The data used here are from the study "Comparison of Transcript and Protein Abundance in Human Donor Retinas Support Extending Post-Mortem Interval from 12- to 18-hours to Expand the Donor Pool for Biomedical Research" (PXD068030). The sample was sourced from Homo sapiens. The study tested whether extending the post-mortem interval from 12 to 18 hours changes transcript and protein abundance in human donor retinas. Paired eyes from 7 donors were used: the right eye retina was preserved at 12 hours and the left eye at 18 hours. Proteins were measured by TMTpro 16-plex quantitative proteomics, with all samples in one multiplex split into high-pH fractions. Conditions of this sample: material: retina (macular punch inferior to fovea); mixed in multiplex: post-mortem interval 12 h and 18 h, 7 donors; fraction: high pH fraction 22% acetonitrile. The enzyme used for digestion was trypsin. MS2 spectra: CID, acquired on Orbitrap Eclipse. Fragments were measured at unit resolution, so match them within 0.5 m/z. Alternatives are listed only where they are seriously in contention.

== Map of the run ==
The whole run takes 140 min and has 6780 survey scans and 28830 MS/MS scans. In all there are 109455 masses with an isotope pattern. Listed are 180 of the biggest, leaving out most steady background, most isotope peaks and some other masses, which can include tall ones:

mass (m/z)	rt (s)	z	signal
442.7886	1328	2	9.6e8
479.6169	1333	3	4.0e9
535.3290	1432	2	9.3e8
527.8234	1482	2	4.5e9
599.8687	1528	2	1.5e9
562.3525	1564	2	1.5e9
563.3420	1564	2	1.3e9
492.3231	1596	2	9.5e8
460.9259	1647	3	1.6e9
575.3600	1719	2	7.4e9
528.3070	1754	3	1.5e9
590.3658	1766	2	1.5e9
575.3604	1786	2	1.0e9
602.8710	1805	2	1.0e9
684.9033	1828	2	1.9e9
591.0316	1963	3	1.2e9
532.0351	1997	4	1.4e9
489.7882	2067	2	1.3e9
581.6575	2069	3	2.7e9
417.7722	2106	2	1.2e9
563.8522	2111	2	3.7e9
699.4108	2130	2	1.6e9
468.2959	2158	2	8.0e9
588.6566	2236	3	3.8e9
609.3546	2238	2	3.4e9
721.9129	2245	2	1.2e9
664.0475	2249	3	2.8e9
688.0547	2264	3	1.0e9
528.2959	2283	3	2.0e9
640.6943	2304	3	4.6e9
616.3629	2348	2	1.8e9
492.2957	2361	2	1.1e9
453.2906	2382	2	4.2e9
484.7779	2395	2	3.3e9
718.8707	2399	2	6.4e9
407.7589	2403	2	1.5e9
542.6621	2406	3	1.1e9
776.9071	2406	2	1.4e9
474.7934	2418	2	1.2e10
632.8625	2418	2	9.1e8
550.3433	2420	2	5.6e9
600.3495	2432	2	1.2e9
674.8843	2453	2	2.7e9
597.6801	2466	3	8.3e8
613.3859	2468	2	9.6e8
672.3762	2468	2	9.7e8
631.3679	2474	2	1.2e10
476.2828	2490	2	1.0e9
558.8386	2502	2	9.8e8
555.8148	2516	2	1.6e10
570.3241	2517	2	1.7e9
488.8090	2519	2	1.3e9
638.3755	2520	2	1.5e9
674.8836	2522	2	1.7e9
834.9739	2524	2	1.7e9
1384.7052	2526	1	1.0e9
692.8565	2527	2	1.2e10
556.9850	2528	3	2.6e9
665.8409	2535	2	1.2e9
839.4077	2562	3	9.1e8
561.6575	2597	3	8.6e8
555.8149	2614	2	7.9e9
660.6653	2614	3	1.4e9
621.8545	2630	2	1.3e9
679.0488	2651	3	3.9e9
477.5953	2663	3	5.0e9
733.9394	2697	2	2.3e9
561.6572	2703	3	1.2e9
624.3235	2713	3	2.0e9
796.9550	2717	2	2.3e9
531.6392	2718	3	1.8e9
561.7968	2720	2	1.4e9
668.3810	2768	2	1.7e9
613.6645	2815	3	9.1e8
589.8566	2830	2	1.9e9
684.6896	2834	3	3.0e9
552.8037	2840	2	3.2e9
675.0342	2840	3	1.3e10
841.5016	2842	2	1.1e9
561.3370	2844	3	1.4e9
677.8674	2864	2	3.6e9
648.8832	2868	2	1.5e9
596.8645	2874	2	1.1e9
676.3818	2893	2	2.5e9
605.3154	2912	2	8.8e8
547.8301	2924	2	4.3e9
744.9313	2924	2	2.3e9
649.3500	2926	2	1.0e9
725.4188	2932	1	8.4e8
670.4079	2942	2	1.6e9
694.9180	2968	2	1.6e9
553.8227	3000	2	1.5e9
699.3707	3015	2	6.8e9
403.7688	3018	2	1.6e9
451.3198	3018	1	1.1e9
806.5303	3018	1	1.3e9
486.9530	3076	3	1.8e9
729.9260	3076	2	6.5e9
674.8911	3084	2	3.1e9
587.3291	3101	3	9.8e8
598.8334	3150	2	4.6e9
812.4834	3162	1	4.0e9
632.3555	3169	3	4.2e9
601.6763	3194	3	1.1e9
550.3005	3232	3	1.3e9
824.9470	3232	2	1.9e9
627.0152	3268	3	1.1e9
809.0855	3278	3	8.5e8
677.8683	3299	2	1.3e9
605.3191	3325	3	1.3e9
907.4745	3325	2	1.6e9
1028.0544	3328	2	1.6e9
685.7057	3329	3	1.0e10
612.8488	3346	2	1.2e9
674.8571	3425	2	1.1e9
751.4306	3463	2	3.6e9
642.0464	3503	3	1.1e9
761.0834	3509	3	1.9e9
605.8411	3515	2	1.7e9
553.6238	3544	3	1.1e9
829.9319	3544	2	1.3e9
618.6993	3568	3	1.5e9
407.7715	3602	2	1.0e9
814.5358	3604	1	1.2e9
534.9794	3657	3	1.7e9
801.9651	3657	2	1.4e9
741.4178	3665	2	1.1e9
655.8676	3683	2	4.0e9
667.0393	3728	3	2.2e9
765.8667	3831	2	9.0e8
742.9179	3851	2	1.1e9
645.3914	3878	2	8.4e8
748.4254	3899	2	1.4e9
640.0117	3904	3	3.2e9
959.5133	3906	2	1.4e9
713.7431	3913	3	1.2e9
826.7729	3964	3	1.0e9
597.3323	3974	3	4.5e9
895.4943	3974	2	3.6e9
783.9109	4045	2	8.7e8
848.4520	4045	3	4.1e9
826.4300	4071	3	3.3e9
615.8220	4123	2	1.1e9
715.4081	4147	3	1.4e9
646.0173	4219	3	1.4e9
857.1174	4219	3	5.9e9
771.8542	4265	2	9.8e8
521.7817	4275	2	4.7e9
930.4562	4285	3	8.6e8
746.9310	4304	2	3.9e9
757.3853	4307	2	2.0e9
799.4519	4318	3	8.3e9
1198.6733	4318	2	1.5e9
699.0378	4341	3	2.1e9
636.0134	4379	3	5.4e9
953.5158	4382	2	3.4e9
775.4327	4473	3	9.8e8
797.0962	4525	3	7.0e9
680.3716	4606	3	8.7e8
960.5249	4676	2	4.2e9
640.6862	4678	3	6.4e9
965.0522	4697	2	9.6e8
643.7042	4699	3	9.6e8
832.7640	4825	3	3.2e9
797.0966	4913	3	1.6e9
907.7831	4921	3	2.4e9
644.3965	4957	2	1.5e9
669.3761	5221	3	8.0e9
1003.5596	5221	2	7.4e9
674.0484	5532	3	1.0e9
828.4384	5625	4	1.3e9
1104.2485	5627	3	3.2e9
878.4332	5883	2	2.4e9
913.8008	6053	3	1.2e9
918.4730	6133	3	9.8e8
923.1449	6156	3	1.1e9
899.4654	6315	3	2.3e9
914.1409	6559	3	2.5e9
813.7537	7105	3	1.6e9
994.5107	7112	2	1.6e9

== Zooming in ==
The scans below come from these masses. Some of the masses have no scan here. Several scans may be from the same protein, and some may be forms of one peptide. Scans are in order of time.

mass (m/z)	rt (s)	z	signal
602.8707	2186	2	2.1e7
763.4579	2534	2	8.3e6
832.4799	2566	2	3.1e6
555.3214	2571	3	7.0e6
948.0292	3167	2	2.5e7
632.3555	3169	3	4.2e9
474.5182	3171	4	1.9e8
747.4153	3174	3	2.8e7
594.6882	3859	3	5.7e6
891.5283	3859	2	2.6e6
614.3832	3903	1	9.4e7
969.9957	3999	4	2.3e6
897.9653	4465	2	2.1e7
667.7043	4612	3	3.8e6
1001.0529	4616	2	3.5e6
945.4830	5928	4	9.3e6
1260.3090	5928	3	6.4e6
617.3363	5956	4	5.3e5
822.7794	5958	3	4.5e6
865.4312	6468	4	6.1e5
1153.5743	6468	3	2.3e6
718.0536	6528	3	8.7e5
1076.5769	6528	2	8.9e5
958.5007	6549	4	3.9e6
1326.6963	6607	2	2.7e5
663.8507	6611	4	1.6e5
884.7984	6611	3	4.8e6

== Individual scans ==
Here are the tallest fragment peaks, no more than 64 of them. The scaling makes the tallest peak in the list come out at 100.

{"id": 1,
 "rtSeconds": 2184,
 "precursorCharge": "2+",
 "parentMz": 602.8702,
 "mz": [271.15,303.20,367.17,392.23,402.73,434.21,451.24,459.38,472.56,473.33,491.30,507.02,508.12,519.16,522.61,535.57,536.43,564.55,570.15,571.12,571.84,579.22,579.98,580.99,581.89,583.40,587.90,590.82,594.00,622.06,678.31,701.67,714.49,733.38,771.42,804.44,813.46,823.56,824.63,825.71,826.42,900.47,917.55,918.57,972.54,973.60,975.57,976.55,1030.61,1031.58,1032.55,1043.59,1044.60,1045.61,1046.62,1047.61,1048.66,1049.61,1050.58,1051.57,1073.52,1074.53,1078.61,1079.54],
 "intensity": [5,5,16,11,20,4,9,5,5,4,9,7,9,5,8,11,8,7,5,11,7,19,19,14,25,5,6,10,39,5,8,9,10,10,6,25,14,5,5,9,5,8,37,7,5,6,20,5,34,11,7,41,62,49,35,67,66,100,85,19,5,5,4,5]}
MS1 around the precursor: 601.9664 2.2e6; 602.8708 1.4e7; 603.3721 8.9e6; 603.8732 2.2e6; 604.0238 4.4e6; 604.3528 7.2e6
Match: [+304.2071]-SAVGNLALR
P(correct): 0.80
Also possible: [+304.2071]-SAVGNALLR [0.05]
Two adjacent residues could be the other way round.
Ion assignments (best match): parent-H2O++ 594.00; b7 917.55; b8 1030.61; y8 813.46; b1 392.23; b8 isotope 1031.58; b5 733.38; b7-NH3 900.47; b7 isotope 918.57; y2-NH3 271.15

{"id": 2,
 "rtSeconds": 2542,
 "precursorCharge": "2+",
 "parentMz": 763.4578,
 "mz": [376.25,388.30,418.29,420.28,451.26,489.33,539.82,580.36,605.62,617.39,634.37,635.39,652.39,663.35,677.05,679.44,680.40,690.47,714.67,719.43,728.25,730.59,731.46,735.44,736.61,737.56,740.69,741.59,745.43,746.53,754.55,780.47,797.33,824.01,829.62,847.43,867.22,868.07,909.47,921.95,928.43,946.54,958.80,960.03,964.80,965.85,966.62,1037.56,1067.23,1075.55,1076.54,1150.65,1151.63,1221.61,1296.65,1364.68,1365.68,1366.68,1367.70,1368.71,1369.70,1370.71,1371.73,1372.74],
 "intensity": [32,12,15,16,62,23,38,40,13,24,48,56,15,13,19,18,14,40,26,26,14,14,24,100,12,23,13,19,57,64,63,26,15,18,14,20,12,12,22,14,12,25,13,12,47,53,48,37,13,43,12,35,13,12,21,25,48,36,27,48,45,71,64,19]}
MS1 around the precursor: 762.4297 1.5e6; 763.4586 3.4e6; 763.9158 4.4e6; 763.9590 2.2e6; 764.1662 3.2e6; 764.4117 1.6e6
Match: [+304.2071]-AIQETVEK[+304.2071]
P(correct): 0.99
Ion assignments: b4 746.53; parent-H2O++ 754.55; y1 451.26; b7 1075.55; y2 580.36; y6 1037.56; y7 1150.65; b1 376.25; y4 780.47; b6 946.54; b3 617.39; b2 489.33; y5 909.47; b5 847.43; y3 679.44; y7 isotope 1151.63; b7 isotope 1076.54

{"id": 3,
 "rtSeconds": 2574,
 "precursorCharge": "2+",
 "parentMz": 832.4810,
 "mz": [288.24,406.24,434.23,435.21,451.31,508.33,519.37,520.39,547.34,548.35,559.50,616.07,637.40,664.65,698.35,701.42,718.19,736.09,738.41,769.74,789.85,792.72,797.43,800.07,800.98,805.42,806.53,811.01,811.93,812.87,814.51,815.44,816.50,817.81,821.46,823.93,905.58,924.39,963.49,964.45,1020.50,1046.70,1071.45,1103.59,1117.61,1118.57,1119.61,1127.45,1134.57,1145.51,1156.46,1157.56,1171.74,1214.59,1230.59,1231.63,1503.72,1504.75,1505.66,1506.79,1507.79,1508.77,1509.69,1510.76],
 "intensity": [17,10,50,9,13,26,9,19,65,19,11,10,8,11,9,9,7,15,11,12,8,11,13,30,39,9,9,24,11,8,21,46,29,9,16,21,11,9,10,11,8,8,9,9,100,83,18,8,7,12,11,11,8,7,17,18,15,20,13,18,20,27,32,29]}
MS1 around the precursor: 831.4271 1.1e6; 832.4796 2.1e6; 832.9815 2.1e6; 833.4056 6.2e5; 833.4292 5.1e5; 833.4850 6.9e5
Match: [+304.2071]-ELPGPQTEGK[+304.2071]
P(correct): 0.99
Ion assignments: y8 1117.61; y8 isotope 1118.57; b2 547.34; b1 434.23; y2 508.33; b2 isotope 548.35; y9 1230.59; y1 451.31; y8++ 559.50; y4 738.41; b8 1156.46; y6 963.49; y9++ 616.07; a1 406.24; b1 isotope 435.21; b4 701.42; a2 519.37; y7 1020.50; y3 637.40

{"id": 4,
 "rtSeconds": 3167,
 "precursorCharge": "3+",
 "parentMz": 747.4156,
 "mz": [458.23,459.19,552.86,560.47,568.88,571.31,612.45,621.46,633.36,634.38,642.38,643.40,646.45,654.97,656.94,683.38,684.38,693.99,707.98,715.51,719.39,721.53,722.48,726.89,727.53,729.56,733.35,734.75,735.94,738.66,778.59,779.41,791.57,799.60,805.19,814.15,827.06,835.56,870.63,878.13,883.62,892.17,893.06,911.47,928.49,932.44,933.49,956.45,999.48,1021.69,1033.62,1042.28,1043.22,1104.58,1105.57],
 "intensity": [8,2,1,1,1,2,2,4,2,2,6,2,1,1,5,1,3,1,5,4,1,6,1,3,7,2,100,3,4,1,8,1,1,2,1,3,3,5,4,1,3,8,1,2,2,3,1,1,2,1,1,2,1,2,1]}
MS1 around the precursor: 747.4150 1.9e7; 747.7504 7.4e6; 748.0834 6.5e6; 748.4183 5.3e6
Match: [+304.2071]-IQTGLDATHAER[+0.9840]AIPVSR
P(correct): 0.90
Ion assignments: b14++ 892.17; y4 458.23; b11++ 721.53; y6 642.38; b10++ 656.94; b13++ 835.56; b9++ 621.46; b6 932.44; b9-H2O++ 612.45; y5 571.31; b8 1104.58; y4 isotope 459.19; y6 isotope 643.40; b8 isotope 1105.57; b6 isotope 933.49

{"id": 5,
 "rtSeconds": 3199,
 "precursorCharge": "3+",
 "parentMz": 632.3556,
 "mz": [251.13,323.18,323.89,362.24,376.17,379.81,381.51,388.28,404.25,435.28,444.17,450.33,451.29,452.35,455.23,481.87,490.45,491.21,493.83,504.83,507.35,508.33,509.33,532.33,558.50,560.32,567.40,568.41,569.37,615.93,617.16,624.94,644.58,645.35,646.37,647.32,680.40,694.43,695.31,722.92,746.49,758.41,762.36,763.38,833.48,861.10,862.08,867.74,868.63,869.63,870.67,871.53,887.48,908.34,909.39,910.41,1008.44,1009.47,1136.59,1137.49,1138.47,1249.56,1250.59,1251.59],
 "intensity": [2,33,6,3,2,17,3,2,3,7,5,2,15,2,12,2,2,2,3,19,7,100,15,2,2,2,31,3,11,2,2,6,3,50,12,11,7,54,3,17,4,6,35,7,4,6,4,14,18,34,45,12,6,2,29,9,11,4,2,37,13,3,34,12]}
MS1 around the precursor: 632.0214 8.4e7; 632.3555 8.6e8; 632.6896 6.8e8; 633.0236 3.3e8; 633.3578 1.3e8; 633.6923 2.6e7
Match: [+304.2071]-VQDDFVEIHGK[+304.2071]
P(correct): 0.99
Ion assignments: y2 508.33; b9++ 694.43; y3 645.35; b7 1137.49; b4 762.36; b8 1250.59; y3++ 323.18; y7++ 567.40; b5 909.39; b6++ 504.83; y4++ 379.81; b10++ 722.92; y2 isotope 509.33; y1 451.29; b7 isotope 1138.47; y3 isotope 646.37; b8 isotope 1251.59; b5++ or y9+++ 455.23; b6 1008.44; b7++ 569.37; b5 isotope 910.41; y5-H2O++ 435.28; b4 isotope 763.38; y8++ 624.94; y4 758.41; y5 887.48; y5++ 444.17; y10++ 746.49; b6 isotope 1009.47; b1 404.25; y6++ 493.83; b2 532.33; a1 376.17; y1 isotope 452.35

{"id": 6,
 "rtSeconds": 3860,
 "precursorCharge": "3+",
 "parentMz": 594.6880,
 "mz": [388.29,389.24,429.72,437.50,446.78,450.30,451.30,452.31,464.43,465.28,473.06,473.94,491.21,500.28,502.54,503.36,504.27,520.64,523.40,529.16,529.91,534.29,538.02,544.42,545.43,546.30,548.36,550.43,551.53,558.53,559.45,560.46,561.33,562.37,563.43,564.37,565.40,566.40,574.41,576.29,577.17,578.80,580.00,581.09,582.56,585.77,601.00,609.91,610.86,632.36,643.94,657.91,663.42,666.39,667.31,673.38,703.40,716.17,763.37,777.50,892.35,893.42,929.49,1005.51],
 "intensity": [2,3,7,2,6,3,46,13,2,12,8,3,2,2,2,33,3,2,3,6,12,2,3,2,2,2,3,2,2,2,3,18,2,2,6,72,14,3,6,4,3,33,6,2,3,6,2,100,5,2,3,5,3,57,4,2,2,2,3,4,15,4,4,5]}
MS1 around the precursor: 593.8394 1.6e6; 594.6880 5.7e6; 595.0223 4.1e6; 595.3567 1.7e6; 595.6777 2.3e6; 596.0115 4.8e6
Match: [+304.2071]-VTEEEINVLK[+304.2071]
P(correct): 0.99
Ion assignments: b8++ 609.91; y2 564.37; b9++ 666.39; y1 451.30; b6++ 503.36; b7++ 560.46; b5 892.35; y2 isotope 565.40; y1 isotope 452.31; b6 1005.51; y4 777.50; b5 isotope 893.42; y3 663.42; b4 763.37

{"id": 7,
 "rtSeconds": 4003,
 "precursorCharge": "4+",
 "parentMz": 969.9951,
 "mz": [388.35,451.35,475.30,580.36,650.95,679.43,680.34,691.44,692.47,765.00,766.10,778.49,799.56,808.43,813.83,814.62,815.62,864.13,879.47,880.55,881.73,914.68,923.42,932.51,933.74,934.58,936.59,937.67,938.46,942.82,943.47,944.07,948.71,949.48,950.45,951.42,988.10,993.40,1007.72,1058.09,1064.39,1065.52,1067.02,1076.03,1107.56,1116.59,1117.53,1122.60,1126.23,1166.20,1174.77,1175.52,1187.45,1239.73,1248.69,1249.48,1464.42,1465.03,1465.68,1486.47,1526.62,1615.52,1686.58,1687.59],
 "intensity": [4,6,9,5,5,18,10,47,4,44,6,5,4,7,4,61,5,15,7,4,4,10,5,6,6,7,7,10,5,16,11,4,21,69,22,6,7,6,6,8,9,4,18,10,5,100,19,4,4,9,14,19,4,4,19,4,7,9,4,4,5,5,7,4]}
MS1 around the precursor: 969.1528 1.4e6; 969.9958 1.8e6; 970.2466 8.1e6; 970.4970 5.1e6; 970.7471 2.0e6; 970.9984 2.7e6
Match: [+304.2071]-TEDGTANAGSDYEFTEGTVVFK[+304.2071]PGDTQK[+304.2071]
P(correct): 0.99
Ion assignments: b19-H2O++ 1116.59; y6 949.48; y9++ 814.62; y7++ 691.44; y8++ 765.00; y6 isotope 950.45; b20++ 1175.52; b21++ 1248.69; a4 679.43; b18-H2O++ 1067.02; y10++ 864.13; y12++ 943.47; b18++ 1076.03; y11++ 914.68; b20-H2O++ 1166.20; b22++ 1465.03; b8 1064.39; y6++ 475.30; y14++ 1058.09; b6 879.47; b16-H2O++ 988.10; b5 808.43; y13++ 1007.72; y1 451.35; b7 993.40; b13 1615.52; b15-H2O++ 923.42; b12 1486.47; y15-H2O++ 1122.60; b6 isotope 880.55; b8 isotope 1065.52; b21-H2O++ 1239.73

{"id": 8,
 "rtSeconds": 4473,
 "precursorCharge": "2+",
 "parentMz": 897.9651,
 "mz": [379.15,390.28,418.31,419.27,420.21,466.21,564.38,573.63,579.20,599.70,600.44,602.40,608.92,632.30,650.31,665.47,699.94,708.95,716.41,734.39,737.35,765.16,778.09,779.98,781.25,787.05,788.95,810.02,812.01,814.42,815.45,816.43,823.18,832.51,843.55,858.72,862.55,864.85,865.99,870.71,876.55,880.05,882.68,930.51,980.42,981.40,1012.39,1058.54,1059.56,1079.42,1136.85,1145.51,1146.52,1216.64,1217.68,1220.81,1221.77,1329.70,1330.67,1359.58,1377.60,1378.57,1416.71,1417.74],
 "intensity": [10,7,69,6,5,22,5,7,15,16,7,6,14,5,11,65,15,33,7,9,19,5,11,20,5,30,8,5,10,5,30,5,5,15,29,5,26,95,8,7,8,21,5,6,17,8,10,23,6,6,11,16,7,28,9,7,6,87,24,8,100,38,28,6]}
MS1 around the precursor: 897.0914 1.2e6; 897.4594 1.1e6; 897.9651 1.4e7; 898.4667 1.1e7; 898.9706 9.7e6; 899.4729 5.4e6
Match: [+304.2071]-LPSNVDQSALSC[+57.0215]SL
P(correct): 0.99
Ion assignments: y13 1377.60; b10 1329.70; b1 418.31; y13 isotope 1378.57; b5 815.45; b9 1216.64; b11 1416.71; b10 isotope 1330.67; b7 1058.54; y4 466.21; y7 737.35; y9 980.42; b8 1145.51; y5 579.20; y6 650.31; y3 379.15; b9 isotope 1217.68; y9 isotope 981.40; y13-H2O 1359.58; b4 716.41; b8 isotope 1146.52; a1 390.28; b6 930.51; y10 1079.42; b11 isotope 1417.74; b1 isotope 419.27; b3 602.40; b7 isotope 1059.56; b5 isotope 816.43; y6-H2O 632.30

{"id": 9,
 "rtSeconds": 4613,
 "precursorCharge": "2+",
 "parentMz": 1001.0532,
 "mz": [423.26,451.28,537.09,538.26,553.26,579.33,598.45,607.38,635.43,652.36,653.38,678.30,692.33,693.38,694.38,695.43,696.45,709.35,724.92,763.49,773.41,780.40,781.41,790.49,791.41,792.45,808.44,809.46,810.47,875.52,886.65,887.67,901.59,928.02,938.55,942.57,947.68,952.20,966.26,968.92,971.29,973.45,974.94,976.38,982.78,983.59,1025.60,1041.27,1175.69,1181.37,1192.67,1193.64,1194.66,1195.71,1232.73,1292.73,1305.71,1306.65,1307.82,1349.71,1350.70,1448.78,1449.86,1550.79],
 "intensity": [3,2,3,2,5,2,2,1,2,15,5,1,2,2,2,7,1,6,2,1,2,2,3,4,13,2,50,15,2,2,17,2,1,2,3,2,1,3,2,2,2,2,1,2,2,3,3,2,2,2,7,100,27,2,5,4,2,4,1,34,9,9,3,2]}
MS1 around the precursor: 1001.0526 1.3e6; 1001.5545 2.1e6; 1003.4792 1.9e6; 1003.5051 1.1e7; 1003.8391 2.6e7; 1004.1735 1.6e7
Match: NDPLLVGVPASENPFK[+304.2071]
P(correct): 0.99
Ion assignments: y8 1193.64; b8 808.44; y10 1349.71; y8 isotope 1194.66; y14++ 886.65; y4 809.46; b6 652.36; b8-NH3 or y4-H2O 791.41; y11 1448.78; y10 isotope 1350.70; b12 1192.67; y3 695.43; b7 709.35; b5 553.26; b6 isotope 653.38; b8-H2O 790.49; y9 1292.73; b13 1306.65; y11 isotope 1449.86; y5 938.55; b4-NH3 423.26; y6 1025.60; y12++ 781.41; b7-NH3 692.33; b15 1550.79; y1 451.28; y4 isotope 810.47; b13 isotope 1307.82; y3 isotope 696.45

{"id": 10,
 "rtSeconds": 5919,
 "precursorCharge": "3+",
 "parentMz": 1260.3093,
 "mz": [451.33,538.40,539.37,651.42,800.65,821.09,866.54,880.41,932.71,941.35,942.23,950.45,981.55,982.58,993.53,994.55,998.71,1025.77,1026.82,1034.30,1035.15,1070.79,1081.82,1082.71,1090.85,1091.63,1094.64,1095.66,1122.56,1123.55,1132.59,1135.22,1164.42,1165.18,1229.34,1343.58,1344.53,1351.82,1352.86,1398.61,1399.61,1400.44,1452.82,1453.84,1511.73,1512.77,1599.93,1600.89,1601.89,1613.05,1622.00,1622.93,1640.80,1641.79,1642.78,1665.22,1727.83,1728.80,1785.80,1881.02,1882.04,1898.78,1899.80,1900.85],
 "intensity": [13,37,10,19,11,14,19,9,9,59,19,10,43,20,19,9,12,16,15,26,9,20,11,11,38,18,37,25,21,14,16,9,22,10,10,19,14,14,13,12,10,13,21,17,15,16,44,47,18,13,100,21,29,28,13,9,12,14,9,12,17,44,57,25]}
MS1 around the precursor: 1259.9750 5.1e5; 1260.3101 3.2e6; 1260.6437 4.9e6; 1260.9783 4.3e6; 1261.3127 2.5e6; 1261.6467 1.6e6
Match: [+304.2071]-TTDEELEEM[+15.9949]LESGNPAIFTSGIIDSQISK[+304.2071]
P(correct): 0.99
Ion assignments: y15++ 941.35; b14 isotope 1899.80; y12 isotope 1600.89; y12 1599.93; b14 1898.78; y6 981.55; b17++ 1090.85; y7 1094.64; y2 538.40; b11 1640.80; b11 isotope 1641.79; b16++ 1034.30; y7 isotope 1095.66; b18++ 1164.42; b7 1122.56; y11 1452.82; y6 isotope 982.58; y5 866.54; b22++ 1343.58; b6 993.53; y3 651.42; y11 isotope 1453.84; y15 isotope 1882.04; b10 isotope 1512.77; b10 1511.73; b11++ 821.09; b7 isotope 1123.55; b12 isotope 1728.80; y10 1351.82; y1 451.33; y10 isotope 1352.86; b9 1398.61; b12 1727.83; y15 1881.02; y12++ 800.65; b9 isotope 1399.61; y2 isotope 539.37; b6 isotope 994.55; b5 880.41; b28++ 1665.22

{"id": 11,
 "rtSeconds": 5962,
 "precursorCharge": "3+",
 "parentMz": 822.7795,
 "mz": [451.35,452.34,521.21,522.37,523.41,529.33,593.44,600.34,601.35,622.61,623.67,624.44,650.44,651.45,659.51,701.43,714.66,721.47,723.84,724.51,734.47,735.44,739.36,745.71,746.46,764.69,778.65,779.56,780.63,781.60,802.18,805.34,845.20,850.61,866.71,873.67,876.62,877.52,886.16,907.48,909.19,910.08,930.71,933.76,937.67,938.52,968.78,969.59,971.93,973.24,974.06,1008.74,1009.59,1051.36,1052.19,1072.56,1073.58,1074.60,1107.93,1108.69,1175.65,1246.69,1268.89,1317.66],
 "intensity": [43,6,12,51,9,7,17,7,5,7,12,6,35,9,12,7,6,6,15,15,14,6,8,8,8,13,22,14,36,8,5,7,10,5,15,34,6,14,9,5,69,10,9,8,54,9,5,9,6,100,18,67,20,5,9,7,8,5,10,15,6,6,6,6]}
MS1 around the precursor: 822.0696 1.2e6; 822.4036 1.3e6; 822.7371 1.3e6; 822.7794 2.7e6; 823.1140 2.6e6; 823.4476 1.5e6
Match: [+304.2071]-DDIDLDALAAEIEGAGAAK[+304.2071]
P(correct): 0.99
Ion assignments: b17++ 973.24; b15++ 909.19; b18++ 1008.74; b16++ 937.67; y2 522.37; y1 451.35; b12++ 780.63; y4 650.44; b14++ 873.67; y6 778.65; y3 593.44; b11++ 723.84; y6 isotope 779.56; b10++ 659.51; b13++ 845.20; y4 isotope 651.45; y2 isotope 523.41; b8 1175.65; y1 isotope 452.34; b5 876.62; b10 1317.66; y5 721.47; b9 1246.69; y7 907.48

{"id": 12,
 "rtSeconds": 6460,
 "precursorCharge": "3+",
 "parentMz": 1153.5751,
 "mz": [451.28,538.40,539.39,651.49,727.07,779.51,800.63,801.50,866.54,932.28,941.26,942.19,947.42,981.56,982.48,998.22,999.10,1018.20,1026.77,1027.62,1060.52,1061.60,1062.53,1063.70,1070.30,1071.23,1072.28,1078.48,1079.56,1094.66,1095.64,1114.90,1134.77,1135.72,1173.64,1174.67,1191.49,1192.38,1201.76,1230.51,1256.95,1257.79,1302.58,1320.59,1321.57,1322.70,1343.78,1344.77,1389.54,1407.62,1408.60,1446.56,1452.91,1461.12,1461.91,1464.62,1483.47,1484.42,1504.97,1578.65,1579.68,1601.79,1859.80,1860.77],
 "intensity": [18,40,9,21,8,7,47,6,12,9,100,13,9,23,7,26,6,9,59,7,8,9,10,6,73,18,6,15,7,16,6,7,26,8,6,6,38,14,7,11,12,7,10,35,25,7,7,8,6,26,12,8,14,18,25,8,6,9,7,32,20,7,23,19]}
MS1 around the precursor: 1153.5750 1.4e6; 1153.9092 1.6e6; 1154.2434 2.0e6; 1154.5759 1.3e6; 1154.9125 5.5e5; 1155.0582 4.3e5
Against scan 10, this peptide measures about 320.20 Da lighter. Shared peaks include that scan's y2, y3, y5, y6, y7, y11, y12++ and y15++. Moved by the same mass, divided by the ion's charge: that scan's b9 to 1078.48, b11 to 1320.59, b12 to 1407.62, b14 to 1578.65, b28++ to 1504.97.
Match: TTDEELEEMLESGNPAIFTSGIIDSQISK[+304.2071]
P(correct): 0.99
Ion assignments: y15++ 941.26; y18++ 1070.30; y17++ 1026.77; y12++ 800.63; y2 538.40; b10 or y20++ 1191.49; b11 1320.59; b14 1578.65; y16++ 998.22; y19++ 1134.77; b12 1407.62; b11 isotope 1321.57; y6 981.56; b17 1859.80; y3 651.49; b14 isotope 1579.68; b17 isotope 1860.77; b27++ 1461.12; y1 451.28; y7 1094.66; b9 1078.48; y11 1452.91; y5 866.54; b12 isotope 1408.60; y21++ 1256.95; b11-H2O 1302.58; y15-H2O++ 932.28; b8 947.42; y2 isotope 539.39; b13-H2O 1446.56; b9-H2O 1060.52; y11++ 727.07; b13 1464.62; b9 isotope 1079.56; y6 isotope 982.48; b28++ 1504.97; y4 779.51; b12-H2O 1389.54; b10-H2O 1173.64; y7 isotope 1095.64

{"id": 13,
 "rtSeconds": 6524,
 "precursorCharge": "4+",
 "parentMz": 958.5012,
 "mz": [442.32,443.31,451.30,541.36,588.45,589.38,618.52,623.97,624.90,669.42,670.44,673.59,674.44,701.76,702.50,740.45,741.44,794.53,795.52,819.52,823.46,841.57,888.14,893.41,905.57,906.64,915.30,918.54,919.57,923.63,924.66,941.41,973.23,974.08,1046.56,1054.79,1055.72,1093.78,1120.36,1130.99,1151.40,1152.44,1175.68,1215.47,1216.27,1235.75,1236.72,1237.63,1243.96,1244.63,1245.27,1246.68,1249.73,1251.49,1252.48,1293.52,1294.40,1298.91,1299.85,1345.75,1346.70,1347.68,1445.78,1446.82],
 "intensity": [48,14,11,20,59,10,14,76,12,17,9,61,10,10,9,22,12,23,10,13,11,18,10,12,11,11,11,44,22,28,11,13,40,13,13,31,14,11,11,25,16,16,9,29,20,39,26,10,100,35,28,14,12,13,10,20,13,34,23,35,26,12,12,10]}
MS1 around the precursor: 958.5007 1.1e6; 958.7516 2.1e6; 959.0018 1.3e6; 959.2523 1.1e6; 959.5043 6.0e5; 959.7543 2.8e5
Match: [+304.2071]-AVENTVQEAVGQDEAVYMEEVPLALTAQVPGLR
P(correct): 0.90
Ion assignments: y23++ 1243.96; b9++ 623.97; b10++ 673.59; b8++ 588.45; y4 442.32; b6 918.54; b16++ 973.23; y12 1235.75; b10 1345.75; b21++ 1298.91; b17++ 1054.79; y22++ 1215.47; b10 isotope 1346.70; y12 isotope 1236.72; b6 isotope 919.57; y7 740.45; y5 541.36; y24++ 1293.52; y8 841.57; y6 669.42; y21++ 1151.40; y12++ 618.52; b9 1246.68; y4 isotope 443.31; b5 819.52; b7 1046.56; y7 isotope 741.44; y8-H2O or b13++ 823.46; b18++ 1120.36; y20++ 1093.78; y6 isotope 670.44; b8 1175.68

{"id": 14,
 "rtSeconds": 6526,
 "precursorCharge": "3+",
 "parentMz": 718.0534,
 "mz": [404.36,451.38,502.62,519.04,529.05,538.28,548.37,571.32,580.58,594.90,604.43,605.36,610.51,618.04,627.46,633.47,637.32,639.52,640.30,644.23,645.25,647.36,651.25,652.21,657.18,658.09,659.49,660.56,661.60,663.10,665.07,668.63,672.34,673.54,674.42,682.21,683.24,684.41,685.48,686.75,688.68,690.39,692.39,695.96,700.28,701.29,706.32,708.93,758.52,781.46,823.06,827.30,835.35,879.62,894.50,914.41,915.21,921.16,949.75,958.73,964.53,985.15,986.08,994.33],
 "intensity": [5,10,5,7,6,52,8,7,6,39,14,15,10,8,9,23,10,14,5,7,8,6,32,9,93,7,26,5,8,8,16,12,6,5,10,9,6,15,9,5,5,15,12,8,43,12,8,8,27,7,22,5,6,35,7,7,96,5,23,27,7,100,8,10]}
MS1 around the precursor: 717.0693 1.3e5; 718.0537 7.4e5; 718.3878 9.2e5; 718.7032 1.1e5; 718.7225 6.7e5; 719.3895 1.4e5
Match: [+304.2071]-VSNSPSQAIEVVELASAF
P(correct): 0.90
Ion assignments: b17-H2O++ 985.15; b15++ 915.21; b9++ 594.90; b14++ 879.62; b12++ 758.52; b16++ 958.73; b10++ 659.49; b16-H2O++ 949.75; b13++ 823.06; b3 605.36; b4 692.39; b17++ 994.33; y6 637.32; b4-H2O 674.42; b11++ 708.93; y9 964.53; y8 835.35; b1 404.36

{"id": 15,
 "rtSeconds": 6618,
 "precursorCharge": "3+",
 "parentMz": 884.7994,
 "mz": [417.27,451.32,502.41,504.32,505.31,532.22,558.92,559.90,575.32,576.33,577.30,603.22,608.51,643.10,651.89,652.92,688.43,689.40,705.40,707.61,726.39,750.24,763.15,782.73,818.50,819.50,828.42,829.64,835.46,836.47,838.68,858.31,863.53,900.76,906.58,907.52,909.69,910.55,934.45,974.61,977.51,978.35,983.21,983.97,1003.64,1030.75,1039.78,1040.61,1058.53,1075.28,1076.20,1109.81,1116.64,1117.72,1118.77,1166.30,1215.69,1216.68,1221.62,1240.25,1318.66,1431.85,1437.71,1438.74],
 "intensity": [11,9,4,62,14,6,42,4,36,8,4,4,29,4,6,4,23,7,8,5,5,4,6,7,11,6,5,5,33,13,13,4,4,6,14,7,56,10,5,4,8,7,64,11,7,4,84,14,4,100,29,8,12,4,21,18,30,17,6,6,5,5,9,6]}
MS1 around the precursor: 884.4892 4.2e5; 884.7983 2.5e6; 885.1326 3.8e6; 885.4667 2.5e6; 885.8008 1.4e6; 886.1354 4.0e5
Match: [+304.2071]-NSAQIANLVSEDEAAFLASLER
P(correct): 0.99
Ion assignments: b18++ 1075.28; b17++ 1039.78; b16++ 983.21; y4 504.32; b15++ 909.69; b8++ 558.92; y5 575.32; y7 835.46; b9 1215.69; b9++ 608.51; y6 688.43; b19++ 1118.77; b20-H2O++ 1166.30; b9 isotope 1216.68; y4 isotope 505.31; y8 906.58; y7 isotope 836.47; b13++ 838.68; b8 1116.64; y3 417.27; b5 818.50; y13 1437.71; b4 705.40; b19-H2O++ 1109.81; y9 977.51; y5 isotope 576.33; b7 1003.64; y8 isotope 907.52; y6 isotope 689.40; y11 1221.62; b5 isotope 819.50; y13 isotope 1438.74; b11-H2O++ 707.61; b11 1431.85; b17-H2O++ 1030.75

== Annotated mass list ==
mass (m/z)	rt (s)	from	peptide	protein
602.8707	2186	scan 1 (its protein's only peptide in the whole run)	[+304.2071]-SAVGNLALR (uncertain)	OLFML1, if the peptide is right (rests on one peptide)
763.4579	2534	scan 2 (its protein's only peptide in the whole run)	[+304.2071]-AIQETVEK[+304.2071]	COG8 (rests on one peptide)
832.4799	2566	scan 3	[+304.2071]-ELPGPQTEGK[+304.2071]	PAG1
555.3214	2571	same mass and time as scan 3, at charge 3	[+304.2071]-ELPGPQTEGK[+304.2071]	PAG1
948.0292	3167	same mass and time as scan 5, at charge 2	[+304.2071]-VQDDFVEIHGK[+304.2071]	CRYAA
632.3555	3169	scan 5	[+304.2071]-VQDDFVEIHGK[+304.2071]	CRYAA
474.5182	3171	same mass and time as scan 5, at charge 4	[+304.2071]-VQDDFVEIHGK[+304.2071]	CRYAA
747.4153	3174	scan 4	[+304.2071]-IQTGLDATHAER[+0.9840]AIPVSR	CRYAA
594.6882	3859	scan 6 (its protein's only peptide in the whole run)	[+304.2071]-VTEEEINVLK[+304.2071]	RAI14 (rests on one peptide)
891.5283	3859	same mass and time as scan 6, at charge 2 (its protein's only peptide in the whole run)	[+304.2071]-VTEEEINVLK[+304.2071]	RAI14 (rests on one peptide)
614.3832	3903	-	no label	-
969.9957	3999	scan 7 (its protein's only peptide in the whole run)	[+304.2071]-TEDGTANAGSDYEFTEGTVVFK[+304.2071]PGDTQK[+304.2071]	SLC8A1 (rests on one peptide)
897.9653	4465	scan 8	[+304.2071]-LPSNVDQSALSC[+57.0215]SL	CRYAA
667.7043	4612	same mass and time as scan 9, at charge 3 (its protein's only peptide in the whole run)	NDPLLVGVPASENPFK[+304.2071]	GNG7 (rests on one peptide)
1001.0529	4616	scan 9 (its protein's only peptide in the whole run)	NDPLLVGVPASENPFK[+304.2071]	GNG7 (rests on one peptide)
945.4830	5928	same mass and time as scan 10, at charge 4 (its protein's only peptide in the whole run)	[+304.2071]-TTDEELEEM[+15.9949]LESGNPAIFTSGIIDSQISK[+304.2071]	STX3 (rests on one peptide)
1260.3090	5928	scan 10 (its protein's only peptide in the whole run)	[+304.2071]-TTDEELEEM[+15.9949]LESGNPAIFTSGIIDSQISK[+304.2071]	STX3 (rests on one peptide)
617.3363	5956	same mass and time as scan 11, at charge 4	[+304.2071]-DDIDLDALAAEIEGAGAAK[+304.2071]	EIF5B
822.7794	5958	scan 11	[+304.2071]-DDIDLDALAAEIEGAGAAK[+304.2071]	EIF5B
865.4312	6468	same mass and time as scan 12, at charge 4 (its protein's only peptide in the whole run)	TTDEELEEMLESGNPAIFTSGIIDSQISK[+304.2071]	STX3 (rests on one peptide)
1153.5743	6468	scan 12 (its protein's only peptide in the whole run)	TTDEELEEMLESGNPAIFTSGIIDSQISK[+304.2071]	STX3 (rests on one peptide)
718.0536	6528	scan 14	[+304.2071]-VSNSPSQAIEVVELASAF	PTCD3
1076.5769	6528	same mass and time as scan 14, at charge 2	[+304.2071]-VSNSPSQAIEVVELASAF	PTCD3
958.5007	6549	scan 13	[+304.2071]-AVENTVQEAVGQDEAVYMEEVPLALTAQVPGLR	AARS2
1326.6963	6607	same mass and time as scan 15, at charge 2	[+304.2071]-NSAQIANLVSEDEAAFLASLER	AARS2
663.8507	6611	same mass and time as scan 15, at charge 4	[+304.2071]-NSAQIANLVSEDEAAFLASLER	AARS2
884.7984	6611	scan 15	[+304.2071]-NSAQIANLVSEDEAAFLASLER	AARS2

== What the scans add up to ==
- Scans 4, 5 and 8: 3 peptides of Alpha-crystallin A chain (CRYAA, P02489). These scans cover residues 89-99, 120-133 and 146-163 of its 173 residues.
- Scans 13 and 15: 2 peptides of Alanine--tRNA ligase, mitochondrial (AARS2, Q5JTZ9). These scans cover residues 393-414 and 679-711 of its 985 residues.